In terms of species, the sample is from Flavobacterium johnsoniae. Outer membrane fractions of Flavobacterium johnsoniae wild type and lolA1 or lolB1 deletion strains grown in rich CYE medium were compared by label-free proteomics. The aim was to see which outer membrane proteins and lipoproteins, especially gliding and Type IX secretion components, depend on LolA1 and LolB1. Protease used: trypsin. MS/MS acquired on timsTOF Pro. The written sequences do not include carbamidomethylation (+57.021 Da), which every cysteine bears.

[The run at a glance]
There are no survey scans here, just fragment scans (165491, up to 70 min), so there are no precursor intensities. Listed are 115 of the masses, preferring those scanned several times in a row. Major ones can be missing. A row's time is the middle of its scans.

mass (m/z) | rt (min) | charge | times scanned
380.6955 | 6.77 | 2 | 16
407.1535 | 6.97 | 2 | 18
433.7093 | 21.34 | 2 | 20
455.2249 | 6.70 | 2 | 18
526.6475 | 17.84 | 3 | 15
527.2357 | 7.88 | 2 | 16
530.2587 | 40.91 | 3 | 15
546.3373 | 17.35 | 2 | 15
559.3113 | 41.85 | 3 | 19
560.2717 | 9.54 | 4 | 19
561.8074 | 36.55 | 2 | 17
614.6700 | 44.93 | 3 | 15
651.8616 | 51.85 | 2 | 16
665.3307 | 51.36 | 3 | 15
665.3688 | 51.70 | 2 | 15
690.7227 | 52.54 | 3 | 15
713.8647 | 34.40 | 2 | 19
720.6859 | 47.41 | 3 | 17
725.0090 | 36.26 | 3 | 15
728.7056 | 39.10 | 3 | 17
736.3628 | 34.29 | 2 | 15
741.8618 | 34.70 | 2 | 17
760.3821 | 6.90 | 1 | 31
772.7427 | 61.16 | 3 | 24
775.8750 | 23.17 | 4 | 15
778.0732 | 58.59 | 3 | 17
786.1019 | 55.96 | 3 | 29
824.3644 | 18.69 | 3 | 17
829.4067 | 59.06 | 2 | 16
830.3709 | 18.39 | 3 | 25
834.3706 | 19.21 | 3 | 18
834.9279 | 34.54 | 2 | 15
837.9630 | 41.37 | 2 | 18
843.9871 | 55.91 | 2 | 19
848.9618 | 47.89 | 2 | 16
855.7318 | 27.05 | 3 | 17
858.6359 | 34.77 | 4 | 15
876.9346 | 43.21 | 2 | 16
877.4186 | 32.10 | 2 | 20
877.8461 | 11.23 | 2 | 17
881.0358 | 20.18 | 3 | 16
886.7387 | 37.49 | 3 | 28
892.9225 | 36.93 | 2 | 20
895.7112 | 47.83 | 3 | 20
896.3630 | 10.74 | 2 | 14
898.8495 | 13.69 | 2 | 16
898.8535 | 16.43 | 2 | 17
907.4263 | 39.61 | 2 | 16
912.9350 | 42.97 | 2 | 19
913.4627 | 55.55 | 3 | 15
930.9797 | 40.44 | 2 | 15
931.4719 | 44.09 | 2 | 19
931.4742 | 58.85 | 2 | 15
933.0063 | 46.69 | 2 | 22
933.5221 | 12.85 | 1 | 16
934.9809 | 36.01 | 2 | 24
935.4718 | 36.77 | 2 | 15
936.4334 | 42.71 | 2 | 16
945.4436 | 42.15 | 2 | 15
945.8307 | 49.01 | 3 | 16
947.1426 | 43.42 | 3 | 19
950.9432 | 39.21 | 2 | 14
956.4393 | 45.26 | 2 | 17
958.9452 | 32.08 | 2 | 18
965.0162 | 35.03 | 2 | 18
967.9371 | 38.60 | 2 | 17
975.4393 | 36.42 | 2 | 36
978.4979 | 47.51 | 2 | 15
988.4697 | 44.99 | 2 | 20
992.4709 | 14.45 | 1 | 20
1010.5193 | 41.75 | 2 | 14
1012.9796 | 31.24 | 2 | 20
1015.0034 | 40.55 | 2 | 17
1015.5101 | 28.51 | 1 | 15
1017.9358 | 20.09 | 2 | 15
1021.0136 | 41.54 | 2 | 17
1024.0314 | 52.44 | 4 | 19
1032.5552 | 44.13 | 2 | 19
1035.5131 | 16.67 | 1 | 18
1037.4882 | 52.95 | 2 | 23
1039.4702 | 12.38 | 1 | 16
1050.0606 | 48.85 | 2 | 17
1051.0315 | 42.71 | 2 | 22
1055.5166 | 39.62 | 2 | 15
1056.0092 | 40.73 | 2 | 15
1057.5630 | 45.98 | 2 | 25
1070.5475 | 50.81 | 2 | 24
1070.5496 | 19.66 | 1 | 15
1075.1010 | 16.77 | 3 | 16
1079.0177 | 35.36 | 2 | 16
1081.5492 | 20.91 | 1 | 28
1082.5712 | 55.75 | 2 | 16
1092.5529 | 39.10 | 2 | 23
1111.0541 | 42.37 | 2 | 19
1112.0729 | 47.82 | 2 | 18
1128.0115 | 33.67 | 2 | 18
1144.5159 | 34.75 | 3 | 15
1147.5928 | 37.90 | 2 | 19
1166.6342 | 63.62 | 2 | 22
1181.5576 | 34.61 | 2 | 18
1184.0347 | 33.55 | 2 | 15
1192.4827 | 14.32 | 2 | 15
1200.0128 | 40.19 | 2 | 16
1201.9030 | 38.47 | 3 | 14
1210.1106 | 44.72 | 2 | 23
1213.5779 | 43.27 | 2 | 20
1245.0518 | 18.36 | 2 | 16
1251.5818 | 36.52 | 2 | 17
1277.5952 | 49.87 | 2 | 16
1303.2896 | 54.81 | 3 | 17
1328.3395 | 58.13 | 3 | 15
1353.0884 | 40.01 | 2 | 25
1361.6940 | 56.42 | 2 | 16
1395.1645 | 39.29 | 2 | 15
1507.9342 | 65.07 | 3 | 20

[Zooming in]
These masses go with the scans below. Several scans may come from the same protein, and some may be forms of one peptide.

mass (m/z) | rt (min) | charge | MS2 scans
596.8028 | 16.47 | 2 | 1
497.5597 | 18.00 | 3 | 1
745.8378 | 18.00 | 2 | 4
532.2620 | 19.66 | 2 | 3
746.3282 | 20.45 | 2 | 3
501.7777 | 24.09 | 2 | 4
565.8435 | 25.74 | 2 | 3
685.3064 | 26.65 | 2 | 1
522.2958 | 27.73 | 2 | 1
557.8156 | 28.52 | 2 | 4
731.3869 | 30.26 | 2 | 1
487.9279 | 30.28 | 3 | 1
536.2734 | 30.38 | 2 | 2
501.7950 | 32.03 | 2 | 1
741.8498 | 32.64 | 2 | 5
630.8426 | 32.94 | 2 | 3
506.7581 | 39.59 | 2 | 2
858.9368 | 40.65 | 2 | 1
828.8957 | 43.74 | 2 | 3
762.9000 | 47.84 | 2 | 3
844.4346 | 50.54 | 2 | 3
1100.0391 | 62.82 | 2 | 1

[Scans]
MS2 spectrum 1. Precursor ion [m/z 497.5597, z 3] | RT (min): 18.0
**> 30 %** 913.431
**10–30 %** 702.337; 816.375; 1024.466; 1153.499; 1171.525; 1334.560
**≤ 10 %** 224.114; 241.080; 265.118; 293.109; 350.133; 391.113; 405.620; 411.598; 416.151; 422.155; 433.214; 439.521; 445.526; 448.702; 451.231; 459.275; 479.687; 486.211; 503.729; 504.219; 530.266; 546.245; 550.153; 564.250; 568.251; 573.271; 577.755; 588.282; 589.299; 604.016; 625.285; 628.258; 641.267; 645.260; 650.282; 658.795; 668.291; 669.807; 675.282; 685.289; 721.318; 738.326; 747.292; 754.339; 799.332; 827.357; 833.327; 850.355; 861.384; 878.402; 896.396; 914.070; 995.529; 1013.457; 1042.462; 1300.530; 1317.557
First choice: GVYEEPNNHFER
Assignment confidence: confident
From: Protein translocase subunit SecA (secA, A5F9W6)
Peak identities:
451.23	y_3
588.28	y_4
702.34	y_5
816.38	y_6
913.43	y_7
1042.46	y_8
1171.53	y_9
1334.56	y_10
433.21	y_3-18
896.40	y_7-17
448.70	y_7-17(2+)
1024.47	y_8-18
1153.50	y_9-18
577.76	y_9-17(2+)
1317.56	y_10-17
658.80	y_10-18(2+)
422.16	int YEE

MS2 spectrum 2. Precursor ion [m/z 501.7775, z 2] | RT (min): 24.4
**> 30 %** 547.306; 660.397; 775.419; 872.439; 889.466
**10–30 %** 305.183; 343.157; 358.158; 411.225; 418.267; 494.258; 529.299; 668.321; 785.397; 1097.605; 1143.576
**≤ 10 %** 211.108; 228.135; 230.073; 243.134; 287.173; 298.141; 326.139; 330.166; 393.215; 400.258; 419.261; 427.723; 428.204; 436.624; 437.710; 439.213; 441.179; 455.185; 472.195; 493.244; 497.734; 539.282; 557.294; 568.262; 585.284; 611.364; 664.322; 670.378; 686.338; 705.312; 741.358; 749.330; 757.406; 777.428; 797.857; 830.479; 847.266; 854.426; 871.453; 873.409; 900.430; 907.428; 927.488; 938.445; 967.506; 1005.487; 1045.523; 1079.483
First choice: LNDIEITGK
Assignment confidence: confident
From: Protein translocase subunit SecA (secA, A5F9W6)
Peak identities:
305.18	y_3
418.27	y_4
547.31	y_5
660.40	y_6
775.42	y_7
889.47	y_8
228.14	b_2
343.16	b_3
585.28	b_5
287.17	y_3-18
400.26	y_4-18
529.30	y_5-18
757.41	y_7-18
871.45	y_8-18
872.44	y_8-17
211.11	b_2-17
326.14	b_3-17
439.21	b_4-17
568.26	b_5-17
557.29	a_5
243.13	int IE

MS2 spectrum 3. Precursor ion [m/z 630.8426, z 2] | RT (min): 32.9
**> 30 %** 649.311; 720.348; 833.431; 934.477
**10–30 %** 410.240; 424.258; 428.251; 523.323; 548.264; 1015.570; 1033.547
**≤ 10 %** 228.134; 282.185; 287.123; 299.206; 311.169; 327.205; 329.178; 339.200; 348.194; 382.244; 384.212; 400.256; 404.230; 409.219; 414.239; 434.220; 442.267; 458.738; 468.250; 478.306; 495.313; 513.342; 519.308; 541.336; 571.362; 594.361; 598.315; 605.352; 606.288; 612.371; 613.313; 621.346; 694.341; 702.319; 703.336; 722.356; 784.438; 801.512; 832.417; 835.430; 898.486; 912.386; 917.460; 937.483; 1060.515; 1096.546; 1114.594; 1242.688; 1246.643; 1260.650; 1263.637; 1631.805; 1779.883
First choice: AGVVTIATNMAGR
Assignment confidence: confident
From: Protein translocase subunit SecA (secA, A5F9W6)
Peak identities:
434.22	y_4
548.26	y_5
649.31	y_6
720.35	y_7
833.43	y_8
934.48	y_9
1033.55	y_10
228.13	b_3
327.21	b_4
428.25	b_5
541.34	b_6
612.37	b_7
917.46	y_9-17
458.74	y_9-18(2+)
1114.59	y_11-18
410.24	b_5-18
523.32	b_6-18
594.36	b_7-18
299.21	a_4
400.26	a_5
513.34	a_6

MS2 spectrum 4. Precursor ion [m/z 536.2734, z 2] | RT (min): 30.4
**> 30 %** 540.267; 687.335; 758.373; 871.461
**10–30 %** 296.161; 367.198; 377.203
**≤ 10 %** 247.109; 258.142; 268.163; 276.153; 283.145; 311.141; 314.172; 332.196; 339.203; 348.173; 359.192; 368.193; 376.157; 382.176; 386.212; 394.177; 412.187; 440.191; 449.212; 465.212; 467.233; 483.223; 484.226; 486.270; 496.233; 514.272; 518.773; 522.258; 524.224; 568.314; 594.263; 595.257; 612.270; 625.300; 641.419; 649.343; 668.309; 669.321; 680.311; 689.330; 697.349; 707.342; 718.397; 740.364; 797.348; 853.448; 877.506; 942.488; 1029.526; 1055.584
First choice: EALAFYTEK
Assignment confidence: confident
From: Protein translocase subunit SecA (secA, A5F9W6)
Peak identities:
276.15	y_2
377.20	y_3
540.27	y_4
687.34	y_5
758.37	y_6
871.46	y_7
942.49	y_8
314.17	b_3
258.14	y_2-18
359.19	y_3-18
522.26	y_4-18
669.32	y_5-18
740.36	y_6-18
853.45	y_7-18
296.16	b_3-18
367.20	b_4-18
514.27	b_5-18
283.15	int FY-28
311.14	int FY
332.20	int LAF
382.18	int AFY
394.18	int FYT-18
412.19	int FYT
483.22	int AFYT

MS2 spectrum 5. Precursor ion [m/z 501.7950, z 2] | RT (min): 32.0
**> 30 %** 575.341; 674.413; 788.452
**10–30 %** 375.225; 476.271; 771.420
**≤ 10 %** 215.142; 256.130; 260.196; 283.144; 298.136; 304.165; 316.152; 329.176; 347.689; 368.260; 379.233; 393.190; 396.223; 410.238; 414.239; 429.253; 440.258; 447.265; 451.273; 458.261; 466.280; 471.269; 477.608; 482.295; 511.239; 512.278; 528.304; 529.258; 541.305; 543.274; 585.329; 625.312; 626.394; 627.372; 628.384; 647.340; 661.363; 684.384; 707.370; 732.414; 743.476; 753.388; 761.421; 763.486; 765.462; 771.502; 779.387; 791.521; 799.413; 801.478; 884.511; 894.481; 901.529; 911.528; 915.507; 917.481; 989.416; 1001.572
First choice: TLNVVTDLK
Assignment confidence: confident
From: Protein translocase subunit SecA (secA, A5F9W6)
Peak identities:
260.20	y_2
375.23	y_3
476.27	y_4
575.34	y_5
674.41	y_6
788.45	y_7
901.53	y_8
451.27	y_8(2+)
215.14	b_2
329.18	b_3
458.26	y_4-18
771.42	y_7-17
884.51	y_8-17
410.24	b_4-18
316.15	int VTD

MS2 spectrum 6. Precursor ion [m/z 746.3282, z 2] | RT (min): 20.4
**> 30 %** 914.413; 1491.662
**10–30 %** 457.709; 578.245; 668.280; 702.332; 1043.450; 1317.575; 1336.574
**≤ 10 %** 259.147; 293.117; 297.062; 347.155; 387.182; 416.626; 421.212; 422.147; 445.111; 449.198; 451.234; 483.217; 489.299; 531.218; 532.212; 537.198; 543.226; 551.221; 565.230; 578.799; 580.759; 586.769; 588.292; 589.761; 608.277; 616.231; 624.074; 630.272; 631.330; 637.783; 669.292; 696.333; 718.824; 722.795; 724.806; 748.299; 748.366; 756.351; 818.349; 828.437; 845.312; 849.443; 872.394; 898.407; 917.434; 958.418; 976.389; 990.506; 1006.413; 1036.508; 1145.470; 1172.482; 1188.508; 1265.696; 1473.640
Relative to scan 1, the neutral mass is about 0.98 Da heavier. Shared peaks include that scan's y_3, y_4 and y_5. Moved by the same mass: scan 1's y_7 to 914.41, y_8 to 1043.45.
First choice: GVYEEPN(+0.98)NHFER
Assignment confidence: confident
From: Protein translocase subunit SecA (secA, A5F9W6)
Peak identities:
451.23	y_3
588.29	y_4
702.33	y_5
914.41	y_7
457.71	y_7(2+)
1043.45	y_8
1172.48	y_9
668.28	y_10(2+)
449.20	b_4
578.25	b_5
1188.51	b_10
1317.58	y_10-18

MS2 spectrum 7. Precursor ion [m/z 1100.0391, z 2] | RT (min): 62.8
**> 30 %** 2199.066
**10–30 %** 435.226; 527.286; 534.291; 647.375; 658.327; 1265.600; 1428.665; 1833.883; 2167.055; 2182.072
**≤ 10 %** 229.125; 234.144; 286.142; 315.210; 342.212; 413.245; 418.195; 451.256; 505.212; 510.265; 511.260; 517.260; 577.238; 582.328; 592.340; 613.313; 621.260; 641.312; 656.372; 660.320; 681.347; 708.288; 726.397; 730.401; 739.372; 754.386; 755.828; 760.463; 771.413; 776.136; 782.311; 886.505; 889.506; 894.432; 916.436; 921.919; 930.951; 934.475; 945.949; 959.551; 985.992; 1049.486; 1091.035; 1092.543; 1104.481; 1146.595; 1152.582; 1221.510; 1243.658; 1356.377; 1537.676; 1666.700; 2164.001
First choice: LDIANMLYDTCELIVSNSK
Assignment confidence: confident
From: Protein translocase subunit SecA (secA, A5F9W6)
Peak identities:
234.14	y_2
435.23	y_4
534.29	y_5
647.38	y_6
760.46	y_7
889.51	y_8
1265.60	y_11
1428.67	y_12
985.99	y_17(2+)
413.25	b_4
527.29	b_5
658.33	b_6
771.41	b_7
934.48	b_8
418.20	y_4-17
517.26	y_5-17
510.27	b_5-17
754.39	b_7-17
1833.88	b_16-18
1091.04	precursor-18(2+)

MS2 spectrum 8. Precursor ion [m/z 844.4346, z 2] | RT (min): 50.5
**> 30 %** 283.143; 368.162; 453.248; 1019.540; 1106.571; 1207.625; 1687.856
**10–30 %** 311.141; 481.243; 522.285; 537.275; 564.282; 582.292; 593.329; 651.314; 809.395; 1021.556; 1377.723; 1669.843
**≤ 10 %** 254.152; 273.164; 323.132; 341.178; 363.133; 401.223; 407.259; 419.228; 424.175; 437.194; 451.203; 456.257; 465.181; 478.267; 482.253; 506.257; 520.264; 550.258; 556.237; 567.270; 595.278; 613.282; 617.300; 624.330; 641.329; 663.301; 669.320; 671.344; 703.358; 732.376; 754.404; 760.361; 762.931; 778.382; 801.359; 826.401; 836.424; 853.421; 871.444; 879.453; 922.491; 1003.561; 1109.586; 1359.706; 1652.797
First choice: YFGITSPISEADFIK
Assignment confidence: confident
From: Protein translocase subunit SecA (secA, A5F9W6)
Peak identities:
407.26	y_3
522.29	y_4
593.33	y_5
809.40	y_7
922.49	y_8
1019.54	y_9
1106.57	y_10
1207.63	y_11
1377.72	y_13
311.14	b_2
368.16	b_3
481.24	b_4
582.29	b_5
669.32	b_6
879.45	b_8
1359.71	y_13-18
564.28	b_5-18
651.31	b_6-18
283.14	a_2
453.25	a_4
641.33	a_6
1687.86	precursor
419.23	int FGIT
613.28	int PISEAD

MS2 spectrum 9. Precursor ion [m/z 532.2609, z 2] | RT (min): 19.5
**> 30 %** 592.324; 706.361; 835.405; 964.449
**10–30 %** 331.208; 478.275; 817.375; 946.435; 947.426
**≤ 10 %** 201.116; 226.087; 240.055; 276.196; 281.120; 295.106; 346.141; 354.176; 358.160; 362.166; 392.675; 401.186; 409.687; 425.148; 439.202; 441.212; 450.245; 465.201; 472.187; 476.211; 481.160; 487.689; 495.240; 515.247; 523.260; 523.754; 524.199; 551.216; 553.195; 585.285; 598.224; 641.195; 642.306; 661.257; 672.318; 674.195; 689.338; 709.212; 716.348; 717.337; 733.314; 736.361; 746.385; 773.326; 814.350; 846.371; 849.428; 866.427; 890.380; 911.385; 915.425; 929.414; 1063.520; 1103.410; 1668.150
First choice: VEENNFGVR
Assignment confidence: confident
From: Protein translocase subunit SecA (secA, A5F9W6)
Peak identities:
331.21	y_3
478.28	y_4
592.32	y_5
706.36	y_6
835.41	y_7
964.45	y_8
358.16	b_3
733.31	b_6
689.34	y_6-17
946.44	y_8-18
947.43	y_8-17
523.26	precursor-18(2+)
1063.52	precursor

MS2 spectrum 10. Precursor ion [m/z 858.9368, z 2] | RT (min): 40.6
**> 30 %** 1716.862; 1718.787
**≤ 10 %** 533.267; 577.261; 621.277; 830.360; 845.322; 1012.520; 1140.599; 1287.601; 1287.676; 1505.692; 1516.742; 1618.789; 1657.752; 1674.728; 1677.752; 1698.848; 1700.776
First choice: VTNDFKGYEFDLIR
Assignment confidence: fairly confident
From: Protein translocase subunit SecA (secA, A5F9W6)
Peak identities:
1012.52	y_8
1140.60	y_9
1287.68	y_10
1516.74	y_12
577.26	b_5
1716.86	precursor

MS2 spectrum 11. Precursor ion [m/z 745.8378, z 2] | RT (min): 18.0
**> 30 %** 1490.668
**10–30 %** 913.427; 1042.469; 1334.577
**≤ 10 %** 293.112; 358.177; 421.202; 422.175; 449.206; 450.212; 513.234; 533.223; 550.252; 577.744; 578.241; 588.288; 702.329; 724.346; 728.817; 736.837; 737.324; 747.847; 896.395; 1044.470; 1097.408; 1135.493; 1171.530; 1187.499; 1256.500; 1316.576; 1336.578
Same neutral mass as scan 1, at another charge and at about the same time. Recurring here: scan 1's y_4, y_5, y_7, y_8, y_9 and y_10.
First choice: GVYEEPNNHFER
Assignment confidence: confident
From: Protein translocase subunit SecA (secA, A5F9W6)
Peak identities:
588.29	y_4
702.33	y_5
913.43	y_7
1042.47	y_8
1171.53	y_9
1334.58	y_10
449.21	b_4
578.24	b_5
1187.50	b_10
1316.58	b_11
896.40	y_7-17
513.23	y_8-17(2+)
577.74	y_9-17(2+)
550.25	a_5
736.84	precursor-18(2+)
737.32	precursor-17(2+)
1490.67	precursor
293.11	int YE

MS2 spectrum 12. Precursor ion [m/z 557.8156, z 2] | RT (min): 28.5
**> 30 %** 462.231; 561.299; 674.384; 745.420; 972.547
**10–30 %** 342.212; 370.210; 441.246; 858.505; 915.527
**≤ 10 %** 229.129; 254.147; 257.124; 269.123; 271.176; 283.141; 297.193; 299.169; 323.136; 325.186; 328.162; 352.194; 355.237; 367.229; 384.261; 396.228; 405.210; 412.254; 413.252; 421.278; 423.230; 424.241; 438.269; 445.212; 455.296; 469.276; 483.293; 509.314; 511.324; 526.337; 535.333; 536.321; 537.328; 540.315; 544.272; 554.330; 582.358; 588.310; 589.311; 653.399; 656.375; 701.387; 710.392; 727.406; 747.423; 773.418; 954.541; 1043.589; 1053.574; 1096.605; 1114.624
First choice: AAGGLAIVGTER
Assignment confidence: confident
From: Protein translocase subunit SecA (secA, A5F9W6)
Peak identities:
405.21	y_3
462.23	y_4
561.30	y_5
674.38	y_6
745.42	y_7
858.51	y_8
915.53	y_9
972.55	y_10
1043.59	y_11
257.12	b_4
370.21	b_5
441.25	b_6
554.33	b_7
653.40	b_8
544.27	y_5-17
656.38	y_6-18
727.41	y_7-18
954.54	y_10-18
352.19	b_5-18
536.32	b_7-18
229.13	a_4
342.21	a_5
413.25	a_6
526.34	a_7
1114.62	precursor
299.17	int AGGL
355.24	int GLAI

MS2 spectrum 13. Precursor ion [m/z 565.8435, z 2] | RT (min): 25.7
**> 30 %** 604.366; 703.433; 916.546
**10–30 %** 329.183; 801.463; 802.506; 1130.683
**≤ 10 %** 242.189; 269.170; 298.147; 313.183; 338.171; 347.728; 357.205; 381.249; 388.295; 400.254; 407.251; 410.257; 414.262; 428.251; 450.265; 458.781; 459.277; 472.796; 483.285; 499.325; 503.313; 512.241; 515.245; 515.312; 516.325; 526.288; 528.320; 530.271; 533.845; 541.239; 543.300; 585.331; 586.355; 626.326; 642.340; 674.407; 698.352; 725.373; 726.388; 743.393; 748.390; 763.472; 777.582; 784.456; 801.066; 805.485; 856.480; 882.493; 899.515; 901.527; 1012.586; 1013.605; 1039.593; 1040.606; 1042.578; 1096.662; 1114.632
Relative to scan 5, the neutral mass is about 128.10 Da heavier. Shared peaks include that scan's b_3. Moved by the same mass: scan 5's y_2 to 388.30 (y_3 here), y_3 to 503.31 (y_4 here), y_4 to 604.37 (y_5 here), y_5 to 703.43 (y_6 here), y_6 to 802.51 (y_7 here).
First choice: TLNVVTDLKK
Assignment confidence: confident
From: Protein translocase subunit SecA (secA, A5F9W6)
Peak identities:
388.30	y_3
503.31	y_4
604.37	y_5
703.43	y_6
802.51	y_7
916.55	y_8
458.78	y_8(2+)
515.31	y_9(2+)
329.18	b_3
428.25	b_4
743.39	b_7
856.48	b_8
586.36	y_5-18
899.52	y_8-17
450.27	y_8-17(2+)
725.37	b_7-18
400.25	a_4
1130.68	precursor

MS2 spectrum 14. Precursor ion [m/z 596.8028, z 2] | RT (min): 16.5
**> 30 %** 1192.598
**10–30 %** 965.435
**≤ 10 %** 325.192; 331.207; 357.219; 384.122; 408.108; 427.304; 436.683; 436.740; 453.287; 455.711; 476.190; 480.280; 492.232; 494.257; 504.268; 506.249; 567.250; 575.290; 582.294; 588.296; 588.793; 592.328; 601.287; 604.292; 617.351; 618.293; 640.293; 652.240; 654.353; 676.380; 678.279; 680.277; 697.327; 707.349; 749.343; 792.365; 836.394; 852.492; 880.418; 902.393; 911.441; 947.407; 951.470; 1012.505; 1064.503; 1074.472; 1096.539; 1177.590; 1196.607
First choice: KVEEN(+0.98)NFGVR
Assignment confidence: confident
From: Protein translocase subunit SecA (secA, A5F9W6)
Peak identities:
331.21	y_3
592.33	y_5
707.35	y_6
836.39	y_7
965.44	y_8
1064.50	y_9
357.22	b_3
601.29	b_5
575.29	y_5-17
697.33	b_6-18
902.39	b_8-17
588.30	precursor-17(2+)
1192.60	precursor

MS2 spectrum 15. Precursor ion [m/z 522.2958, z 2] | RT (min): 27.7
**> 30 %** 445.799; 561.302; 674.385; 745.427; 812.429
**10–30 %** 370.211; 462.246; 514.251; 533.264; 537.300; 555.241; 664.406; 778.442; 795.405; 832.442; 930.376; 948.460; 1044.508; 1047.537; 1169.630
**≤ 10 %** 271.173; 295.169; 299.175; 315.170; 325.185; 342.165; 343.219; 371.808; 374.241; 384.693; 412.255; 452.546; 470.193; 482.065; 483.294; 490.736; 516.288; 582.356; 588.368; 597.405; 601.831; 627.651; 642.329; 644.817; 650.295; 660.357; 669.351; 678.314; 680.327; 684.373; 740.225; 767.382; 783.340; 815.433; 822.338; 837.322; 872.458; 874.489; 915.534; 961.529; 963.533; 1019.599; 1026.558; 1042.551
Against scan 12, this peptide measures about 71.04 Da lighter. The peaks in common include scan 12's y_5, y_6, y_7 and y_9. Moved by the same mass: that scan's b_5 to 299.18 (b_4 here), b_6 to 370.21 (b_5 here), b_7 to 483.29 (b_6 here), b_8 to 582.36 (b_7 here).
First choice: AGGLAIVGTER
Assignment confidence: confident
From: Protein translocase subunit SecA (secA, A5F9W6)
Peak identities:
561.30	y_5
674.39	y_6
745.43	y_7
915.53	y_9
299.18	b_4
370.21	b_5
483.29	b_6
582.36	b_7

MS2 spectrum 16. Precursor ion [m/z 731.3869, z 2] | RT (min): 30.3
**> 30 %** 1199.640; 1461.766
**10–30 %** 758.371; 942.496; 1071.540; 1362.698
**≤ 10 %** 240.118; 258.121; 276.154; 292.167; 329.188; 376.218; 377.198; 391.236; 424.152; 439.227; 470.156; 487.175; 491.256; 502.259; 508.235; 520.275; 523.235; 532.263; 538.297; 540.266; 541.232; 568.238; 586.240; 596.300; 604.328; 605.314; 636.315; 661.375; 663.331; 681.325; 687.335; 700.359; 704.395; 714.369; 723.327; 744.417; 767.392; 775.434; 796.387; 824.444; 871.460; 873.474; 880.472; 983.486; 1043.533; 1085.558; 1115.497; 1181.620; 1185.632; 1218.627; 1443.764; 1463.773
Compared with scan 4, the neutral mass is about 390.23 Da heavier. The peaks in common include that scan's y_2, y_3, y_4, y_5, y_6, y_7 and y_8. Moved by the same mass: that scan's b_3 to 704.40 (b_6 here).
First choice: VYKEALAFYTEK
Assignment confidence: confident
From: Protein translocase subunit SecA (secA, A5F9W6)
Peak identities:
276.15	y_2
377.20	y_3
540.27	y_4
687.34	y_5
758.37	y_6
871.46	y_7
942.50	y_8
1071.54	y_9
1199.64	y_10
1362.70	y_11
391.24	b_3
520.28	b_4
704.40	b_6
775.43	b_7
1085.56	b_9
523.24	y_4-17
1181.62	y_10-18
502.26	b_4-18
1461.77	precursor
292.17	int YK
541.23	int FYTE

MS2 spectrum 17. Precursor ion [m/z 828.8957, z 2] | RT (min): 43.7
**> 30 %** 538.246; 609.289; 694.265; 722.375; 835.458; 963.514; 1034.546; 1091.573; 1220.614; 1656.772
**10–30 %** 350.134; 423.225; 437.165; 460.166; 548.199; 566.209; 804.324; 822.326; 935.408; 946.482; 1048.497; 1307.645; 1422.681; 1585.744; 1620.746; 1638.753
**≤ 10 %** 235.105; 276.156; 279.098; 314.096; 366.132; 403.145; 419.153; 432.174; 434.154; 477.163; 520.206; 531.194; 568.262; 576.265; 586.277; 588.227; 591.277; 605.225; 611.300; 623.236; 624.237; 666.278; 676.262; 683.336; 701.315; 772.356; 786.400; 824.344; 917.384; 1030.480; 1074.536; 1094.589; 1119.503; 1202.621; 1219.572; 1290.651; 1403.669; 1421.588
First choice: AYDSEGAQLIADFEK
Assignment confidence: confident
From: Protein translocase subunit SecA (secA, A5F9W6)
Peak identities:
276.16	y_2
423.23	y_3
538.25	y_4
609.29	y_5
722.38	y_6
835.46	y_7
963.51	y_8
1034.55	y_9
1091.57	y_10
1220.61	y_11
1307.65	y_12
1422.68	y_13
1585.74	y_14
235.11	b_2
350.13	b_3
437.17	b_4
566.21	b_5
623.24	b_6
694.27	b_7
822.33	b_8
935.41	b_9
1048.50	b_10
591.28	y_5-18
946.48	y_8-17
1074.54	y_10-17
1202.62	y_11-18
419.15	b_4-18
548.20	b_5-18
605.23	b_6-18
676.26	b_7-18
804.32	b_8-18
917.38	b_9-18
1030.48	b_10-18
1656.77	precursor
279.10	int YD
366.13	int YDS

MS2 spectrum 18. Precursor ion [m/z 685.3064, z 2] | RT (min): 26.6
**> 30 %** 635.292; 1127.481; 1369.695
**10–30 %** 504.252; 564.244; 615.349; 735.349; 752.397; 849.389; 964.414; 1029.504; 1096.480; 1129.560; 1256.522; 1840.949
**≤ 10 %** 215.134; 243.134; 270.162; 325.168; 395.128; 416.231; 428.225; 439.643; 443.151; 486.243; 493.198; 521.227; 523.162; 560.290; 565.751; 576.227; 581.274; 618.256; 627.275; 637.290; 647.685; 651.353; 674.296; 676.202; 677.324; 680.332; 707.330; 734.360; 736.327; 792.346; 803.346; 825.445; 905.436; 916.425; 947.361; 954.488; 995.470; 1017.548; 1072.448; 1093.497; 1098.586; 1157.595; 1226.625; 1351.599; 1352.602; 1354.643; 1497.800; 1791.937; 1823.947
First choice: LEYDDVMNSQR
Assignment confidence: confident
From: Protein translocase subunit SecA (secA, A5F9W6)
Peak identities:
504.25	y_4
635.29	y_5
734.36	y_6
849.39	y_7
964.41	y_8
1127.48	y_9
564.24	y_9(2+)
1256.52	y_10
243.13	b_2
521.23	b_4
486.24	y_4-18

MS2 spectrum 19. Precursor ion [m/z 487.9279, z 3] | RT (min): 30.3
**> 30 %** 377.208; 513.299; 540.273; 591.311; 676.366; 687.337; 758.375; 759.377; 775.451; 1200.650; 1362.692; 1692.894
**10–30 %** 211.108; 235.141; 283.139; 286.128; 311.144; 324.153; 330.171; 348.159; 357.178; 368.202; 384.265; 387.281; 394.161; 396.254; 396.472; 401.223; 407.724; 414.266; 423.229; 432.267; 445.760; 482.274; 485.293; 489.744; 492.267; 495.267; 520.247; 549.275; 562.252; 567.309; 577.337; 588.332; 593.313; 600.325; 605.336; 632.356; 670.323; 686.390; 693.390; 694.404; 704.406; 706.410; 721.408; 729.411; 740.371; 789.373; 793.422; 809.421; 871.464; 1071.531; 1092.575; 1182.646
Same neutral mass as scan 16, at another charge and at about the same time. Shared peaks include scan 16's b_7, y_3, y_4, y_5, y_6, y_7, y_9 and y_11.
First choice: VYKEALAFYTEK
Assignment confidence: confident
From: Protein translocase subunit SecA (secA, A5F9W6)
Peak identities:
377.21	y_3
540.27	y_4
687.34	y_5
758.38	y_6
871.46	y_7
1071.53	y_9
600.33	y_10(2+)
1362.69	y_11
591.31	b_5
704.41	b_6
775.45	b_7
670.32	y_5-17
740.37	y_6-18
686.39	b_6-18
235.14	a_2
394.16	int YTE
495.27	int LAFY

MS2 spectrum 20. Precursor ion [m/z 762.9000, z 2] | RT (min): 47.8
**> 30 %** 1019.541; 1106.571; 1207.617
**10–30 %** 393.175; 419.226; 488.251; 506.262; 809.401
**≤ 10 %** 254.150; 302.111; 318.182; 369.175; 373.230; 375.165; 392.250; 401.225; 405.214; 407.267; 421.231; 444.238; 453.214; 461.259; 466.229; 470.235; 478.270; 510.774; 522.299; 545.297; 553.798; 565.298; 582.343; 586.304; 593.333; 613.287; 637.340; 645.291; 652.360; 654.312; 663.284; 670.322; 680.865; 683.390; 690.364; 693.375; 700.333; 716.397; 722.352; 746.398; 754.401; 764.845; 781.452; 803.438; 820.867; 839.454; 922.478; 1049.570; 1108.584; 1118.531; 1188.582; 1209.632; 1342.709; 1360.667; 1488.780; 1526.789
Compared with scan 8, this peptide measures about 163.07 Da lighter. Shared peaks include that scan's y_3, y_5, y_7, y_8, y_9, y_10 and y_11. Moved by the same mass: that scan's b_4 to 318.18 (b_3 here), b_5 to 419.23 (b_4 here), b_6 to 506.26 (b_5 here), b_8 to 716.40 (b_7 here).
First choice: FGITSPISEADFIK
Assignment confidence: confident
From: Protein translocase subunit SecA (secA, A5F9W6)
Peak identities:
407.27	y_3
522.30	y_4
593.33	y_5
809.40	y_7
922.48	y_8
1019.54	y_9
1106.57	y_10
553.80	y_10(2+)
1207.62	y_11
318.18	b_3
419.23	b_4
506.26	b_5
716.40	b_7
803.44	b_8
1118.53	b_11
680.87	y_13-17(2+)
401.23	b_4-18
488.25	b_5-18
1360.67	b_13-18
754.40	precursor-17(2+)
613.29	int PISEAD

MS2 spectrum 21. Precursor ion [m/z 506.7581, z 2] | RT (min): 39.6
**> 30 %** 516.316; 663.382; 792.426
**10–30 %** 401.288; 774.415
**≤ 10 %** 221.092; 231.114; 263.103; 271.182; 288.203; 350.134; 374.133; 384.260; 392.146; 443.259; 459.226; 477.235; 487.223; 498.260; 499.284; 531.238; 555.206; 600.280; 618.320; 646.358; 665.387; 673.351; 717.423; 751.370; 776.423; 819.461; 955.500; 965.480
First choice: GYEFDLIR
Assignment confidence: confident
From: Protein translocase subunit SecA (secA, A5F9W6)
Peak identities:
288.20	y_2
401.29	y_3
516.32	y_4
663.38	y_5
792.43	y_6
221.09	b_2
350.13	b_3
384.26	y_3-17
499.28	y_4-17
646.36	y_5-17
774.42	y_6-18
263.10	int FD
374.13	int EFD-18
392.15	int EFD
555.21	int YEFD

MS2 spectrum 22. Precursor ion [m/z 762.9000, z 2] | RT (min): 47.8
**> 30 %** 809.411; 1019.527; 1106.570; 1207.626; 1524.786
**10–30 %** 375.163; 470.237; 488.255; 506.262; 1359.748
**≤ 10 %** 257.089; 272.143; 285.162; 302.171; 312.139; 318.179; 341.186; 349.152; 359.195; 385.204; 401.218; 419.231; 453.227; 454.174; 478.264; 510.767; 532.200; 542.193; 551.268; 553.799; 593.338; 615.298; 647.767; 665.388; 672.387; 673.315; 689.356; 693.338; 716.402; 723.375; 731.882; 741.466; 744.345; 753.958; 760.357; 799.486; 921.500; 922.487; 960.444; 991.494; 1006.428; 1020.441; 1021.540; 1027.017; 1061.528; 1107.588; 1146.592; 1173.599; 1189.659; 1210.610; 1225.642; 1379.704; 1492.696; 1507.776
The same precursor as scan 20 and at about the same time. Recurring here: scan 20's b_7, y_5, y_7, y_8, y_9, y_10, y_10(2+) and y_11.
First choice: FGITSPISEADFIK
Assignment confidence: confident
From: Protein translocase subunit SecA (secA, A5F9W6)
Peak identities:
593.34	y_5
809.41	y_7
922.49	y_8
1019.53	y_9
1106.57	y_10
553.80	y_10(2+)
1207.63	y_11
689.36	y_13(2+)
318.18	b_3
419.23	b_4
506.26	b_5
716.40	b_7
453.23	y_8-17(2+)
401.22	b_4-18
488.26	b_5-18
478.26	a_5
302.17	int ITS
359.20	int GITS

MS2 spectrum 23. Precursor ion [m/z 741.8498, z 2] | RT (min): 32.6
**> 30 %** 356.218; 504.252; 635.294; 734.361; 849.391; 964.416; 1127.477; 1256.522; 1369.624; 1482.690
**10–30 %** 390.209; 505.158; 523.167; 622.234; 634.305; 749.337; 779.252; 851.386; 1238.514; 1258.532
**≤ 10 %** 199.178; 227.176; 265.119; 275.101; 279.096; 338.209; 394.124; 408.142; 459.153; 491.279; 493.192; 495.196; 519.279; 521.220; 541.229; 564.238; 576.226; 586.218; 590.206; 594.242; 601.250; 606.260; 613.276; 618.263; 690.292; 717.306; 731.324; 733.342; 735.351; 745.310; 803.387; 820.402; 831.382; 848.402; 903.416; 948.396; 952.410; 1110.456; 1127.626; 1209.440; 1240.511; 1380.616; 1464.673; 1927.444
Against scan 18, the neutral mass is about 113.09 Da heavier. The peaks in common include scan 18's y_4, y_5, y_6, y_7, y_8, y_9, y_9(2+) and y_10. Moved by the same mass: that scan's b_2 to 356.22 (b_3 here), b_4 to 634.31 (b_5 here).
First choice: LLEYDDVMNSQR
Assignment confidence: confident
From: Protein translocase subunit SecA (secA, A5F9W6)
Peak identities:
390.21	y_3
504.25	y_4
635.29	y_5
734.36	y_6
849.39	y_7
964.42	y_8
1127.48	y_9
564.24	y_9(2+)
1256.52	y_10
227.18	b_2
356.22	b_3
519.28	b_4
634.31	b_5
749.34	b_6
848.40	b_7
618.26	y_5-17
831.38	y_7-18
1110.46	y_9-17
1238.51	y_10-18
338.21	b_3-18
731.32	b_6-18
199.18	a_2
733.34	precursor-17(2+)
1482.69	precursor
279.10	int YD
394.12	int YDD
408.14	int EYD
493.19	int YDDV
521.22	int LEYD
523.17	int EYDD

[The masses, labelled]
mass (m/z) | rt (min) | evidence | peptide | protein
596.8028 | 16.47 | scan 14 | KVEEN(+0.98)NFGVR | secA
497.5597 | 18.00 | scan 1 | GVYEEPNNHFER | secA
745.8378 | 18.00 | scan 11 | GVYEEPNNHFER | secA
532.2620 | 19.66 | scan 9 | VEENNFGVR | secA
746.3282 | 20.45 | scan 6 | GVYEEPN(+0.98)NHFER | secA
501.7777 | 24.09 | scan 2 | LNDIEITGK | secA
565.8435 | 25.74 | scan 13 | TLNVVTDLKK | secA
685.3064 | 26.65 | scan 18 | LEYDDVMNSQR | secA
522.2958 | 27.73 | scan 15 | AGGLAIVGTER | secA
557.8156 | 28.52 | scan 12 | AAGGLAIVGTER | secA
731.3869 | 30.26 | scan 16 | VYKEALAFYTEK | secA
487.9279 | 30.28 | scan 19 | VYKEALAFYTEK | secA
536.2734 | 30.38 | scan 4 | EALAFYTEK | secA
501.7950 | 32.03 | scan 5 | TLNVVTDLK | secA
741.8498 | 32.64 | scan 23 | LLEYDDVMNSQR | secA
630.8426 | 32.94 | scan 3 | AGVVTIATNMAGR | secA
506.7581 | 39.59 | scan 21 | GYEFDLIR | secA
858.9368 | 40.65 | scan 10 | VTNDFKGYEFDLIR | secA
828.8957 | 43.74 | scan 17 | AYDSEGAQLIADFEK | secA
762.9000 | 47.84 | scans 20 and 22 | FGITSPISEADFIK | secA
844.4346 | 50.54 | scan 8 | YFGITSPISEADFIK | secA
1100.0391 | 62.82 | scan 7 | LDIANMLYDTCELIVSNSK | secA

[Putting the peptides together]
- Scans 1, 2, 3, 4, 5, 6, 7, 8, 9, 10, 11, 12, 13, 14, 15, 16, 17, 18, 19, 20, 21, 22 and 23: 19 peptides of Protein translocase subunit SecA (secA, A5F9W6). These scans cover residues 677-689, 701-712, 784-793, 796-807, 825-893, 907-918 and 929-953 of its 1114 residues.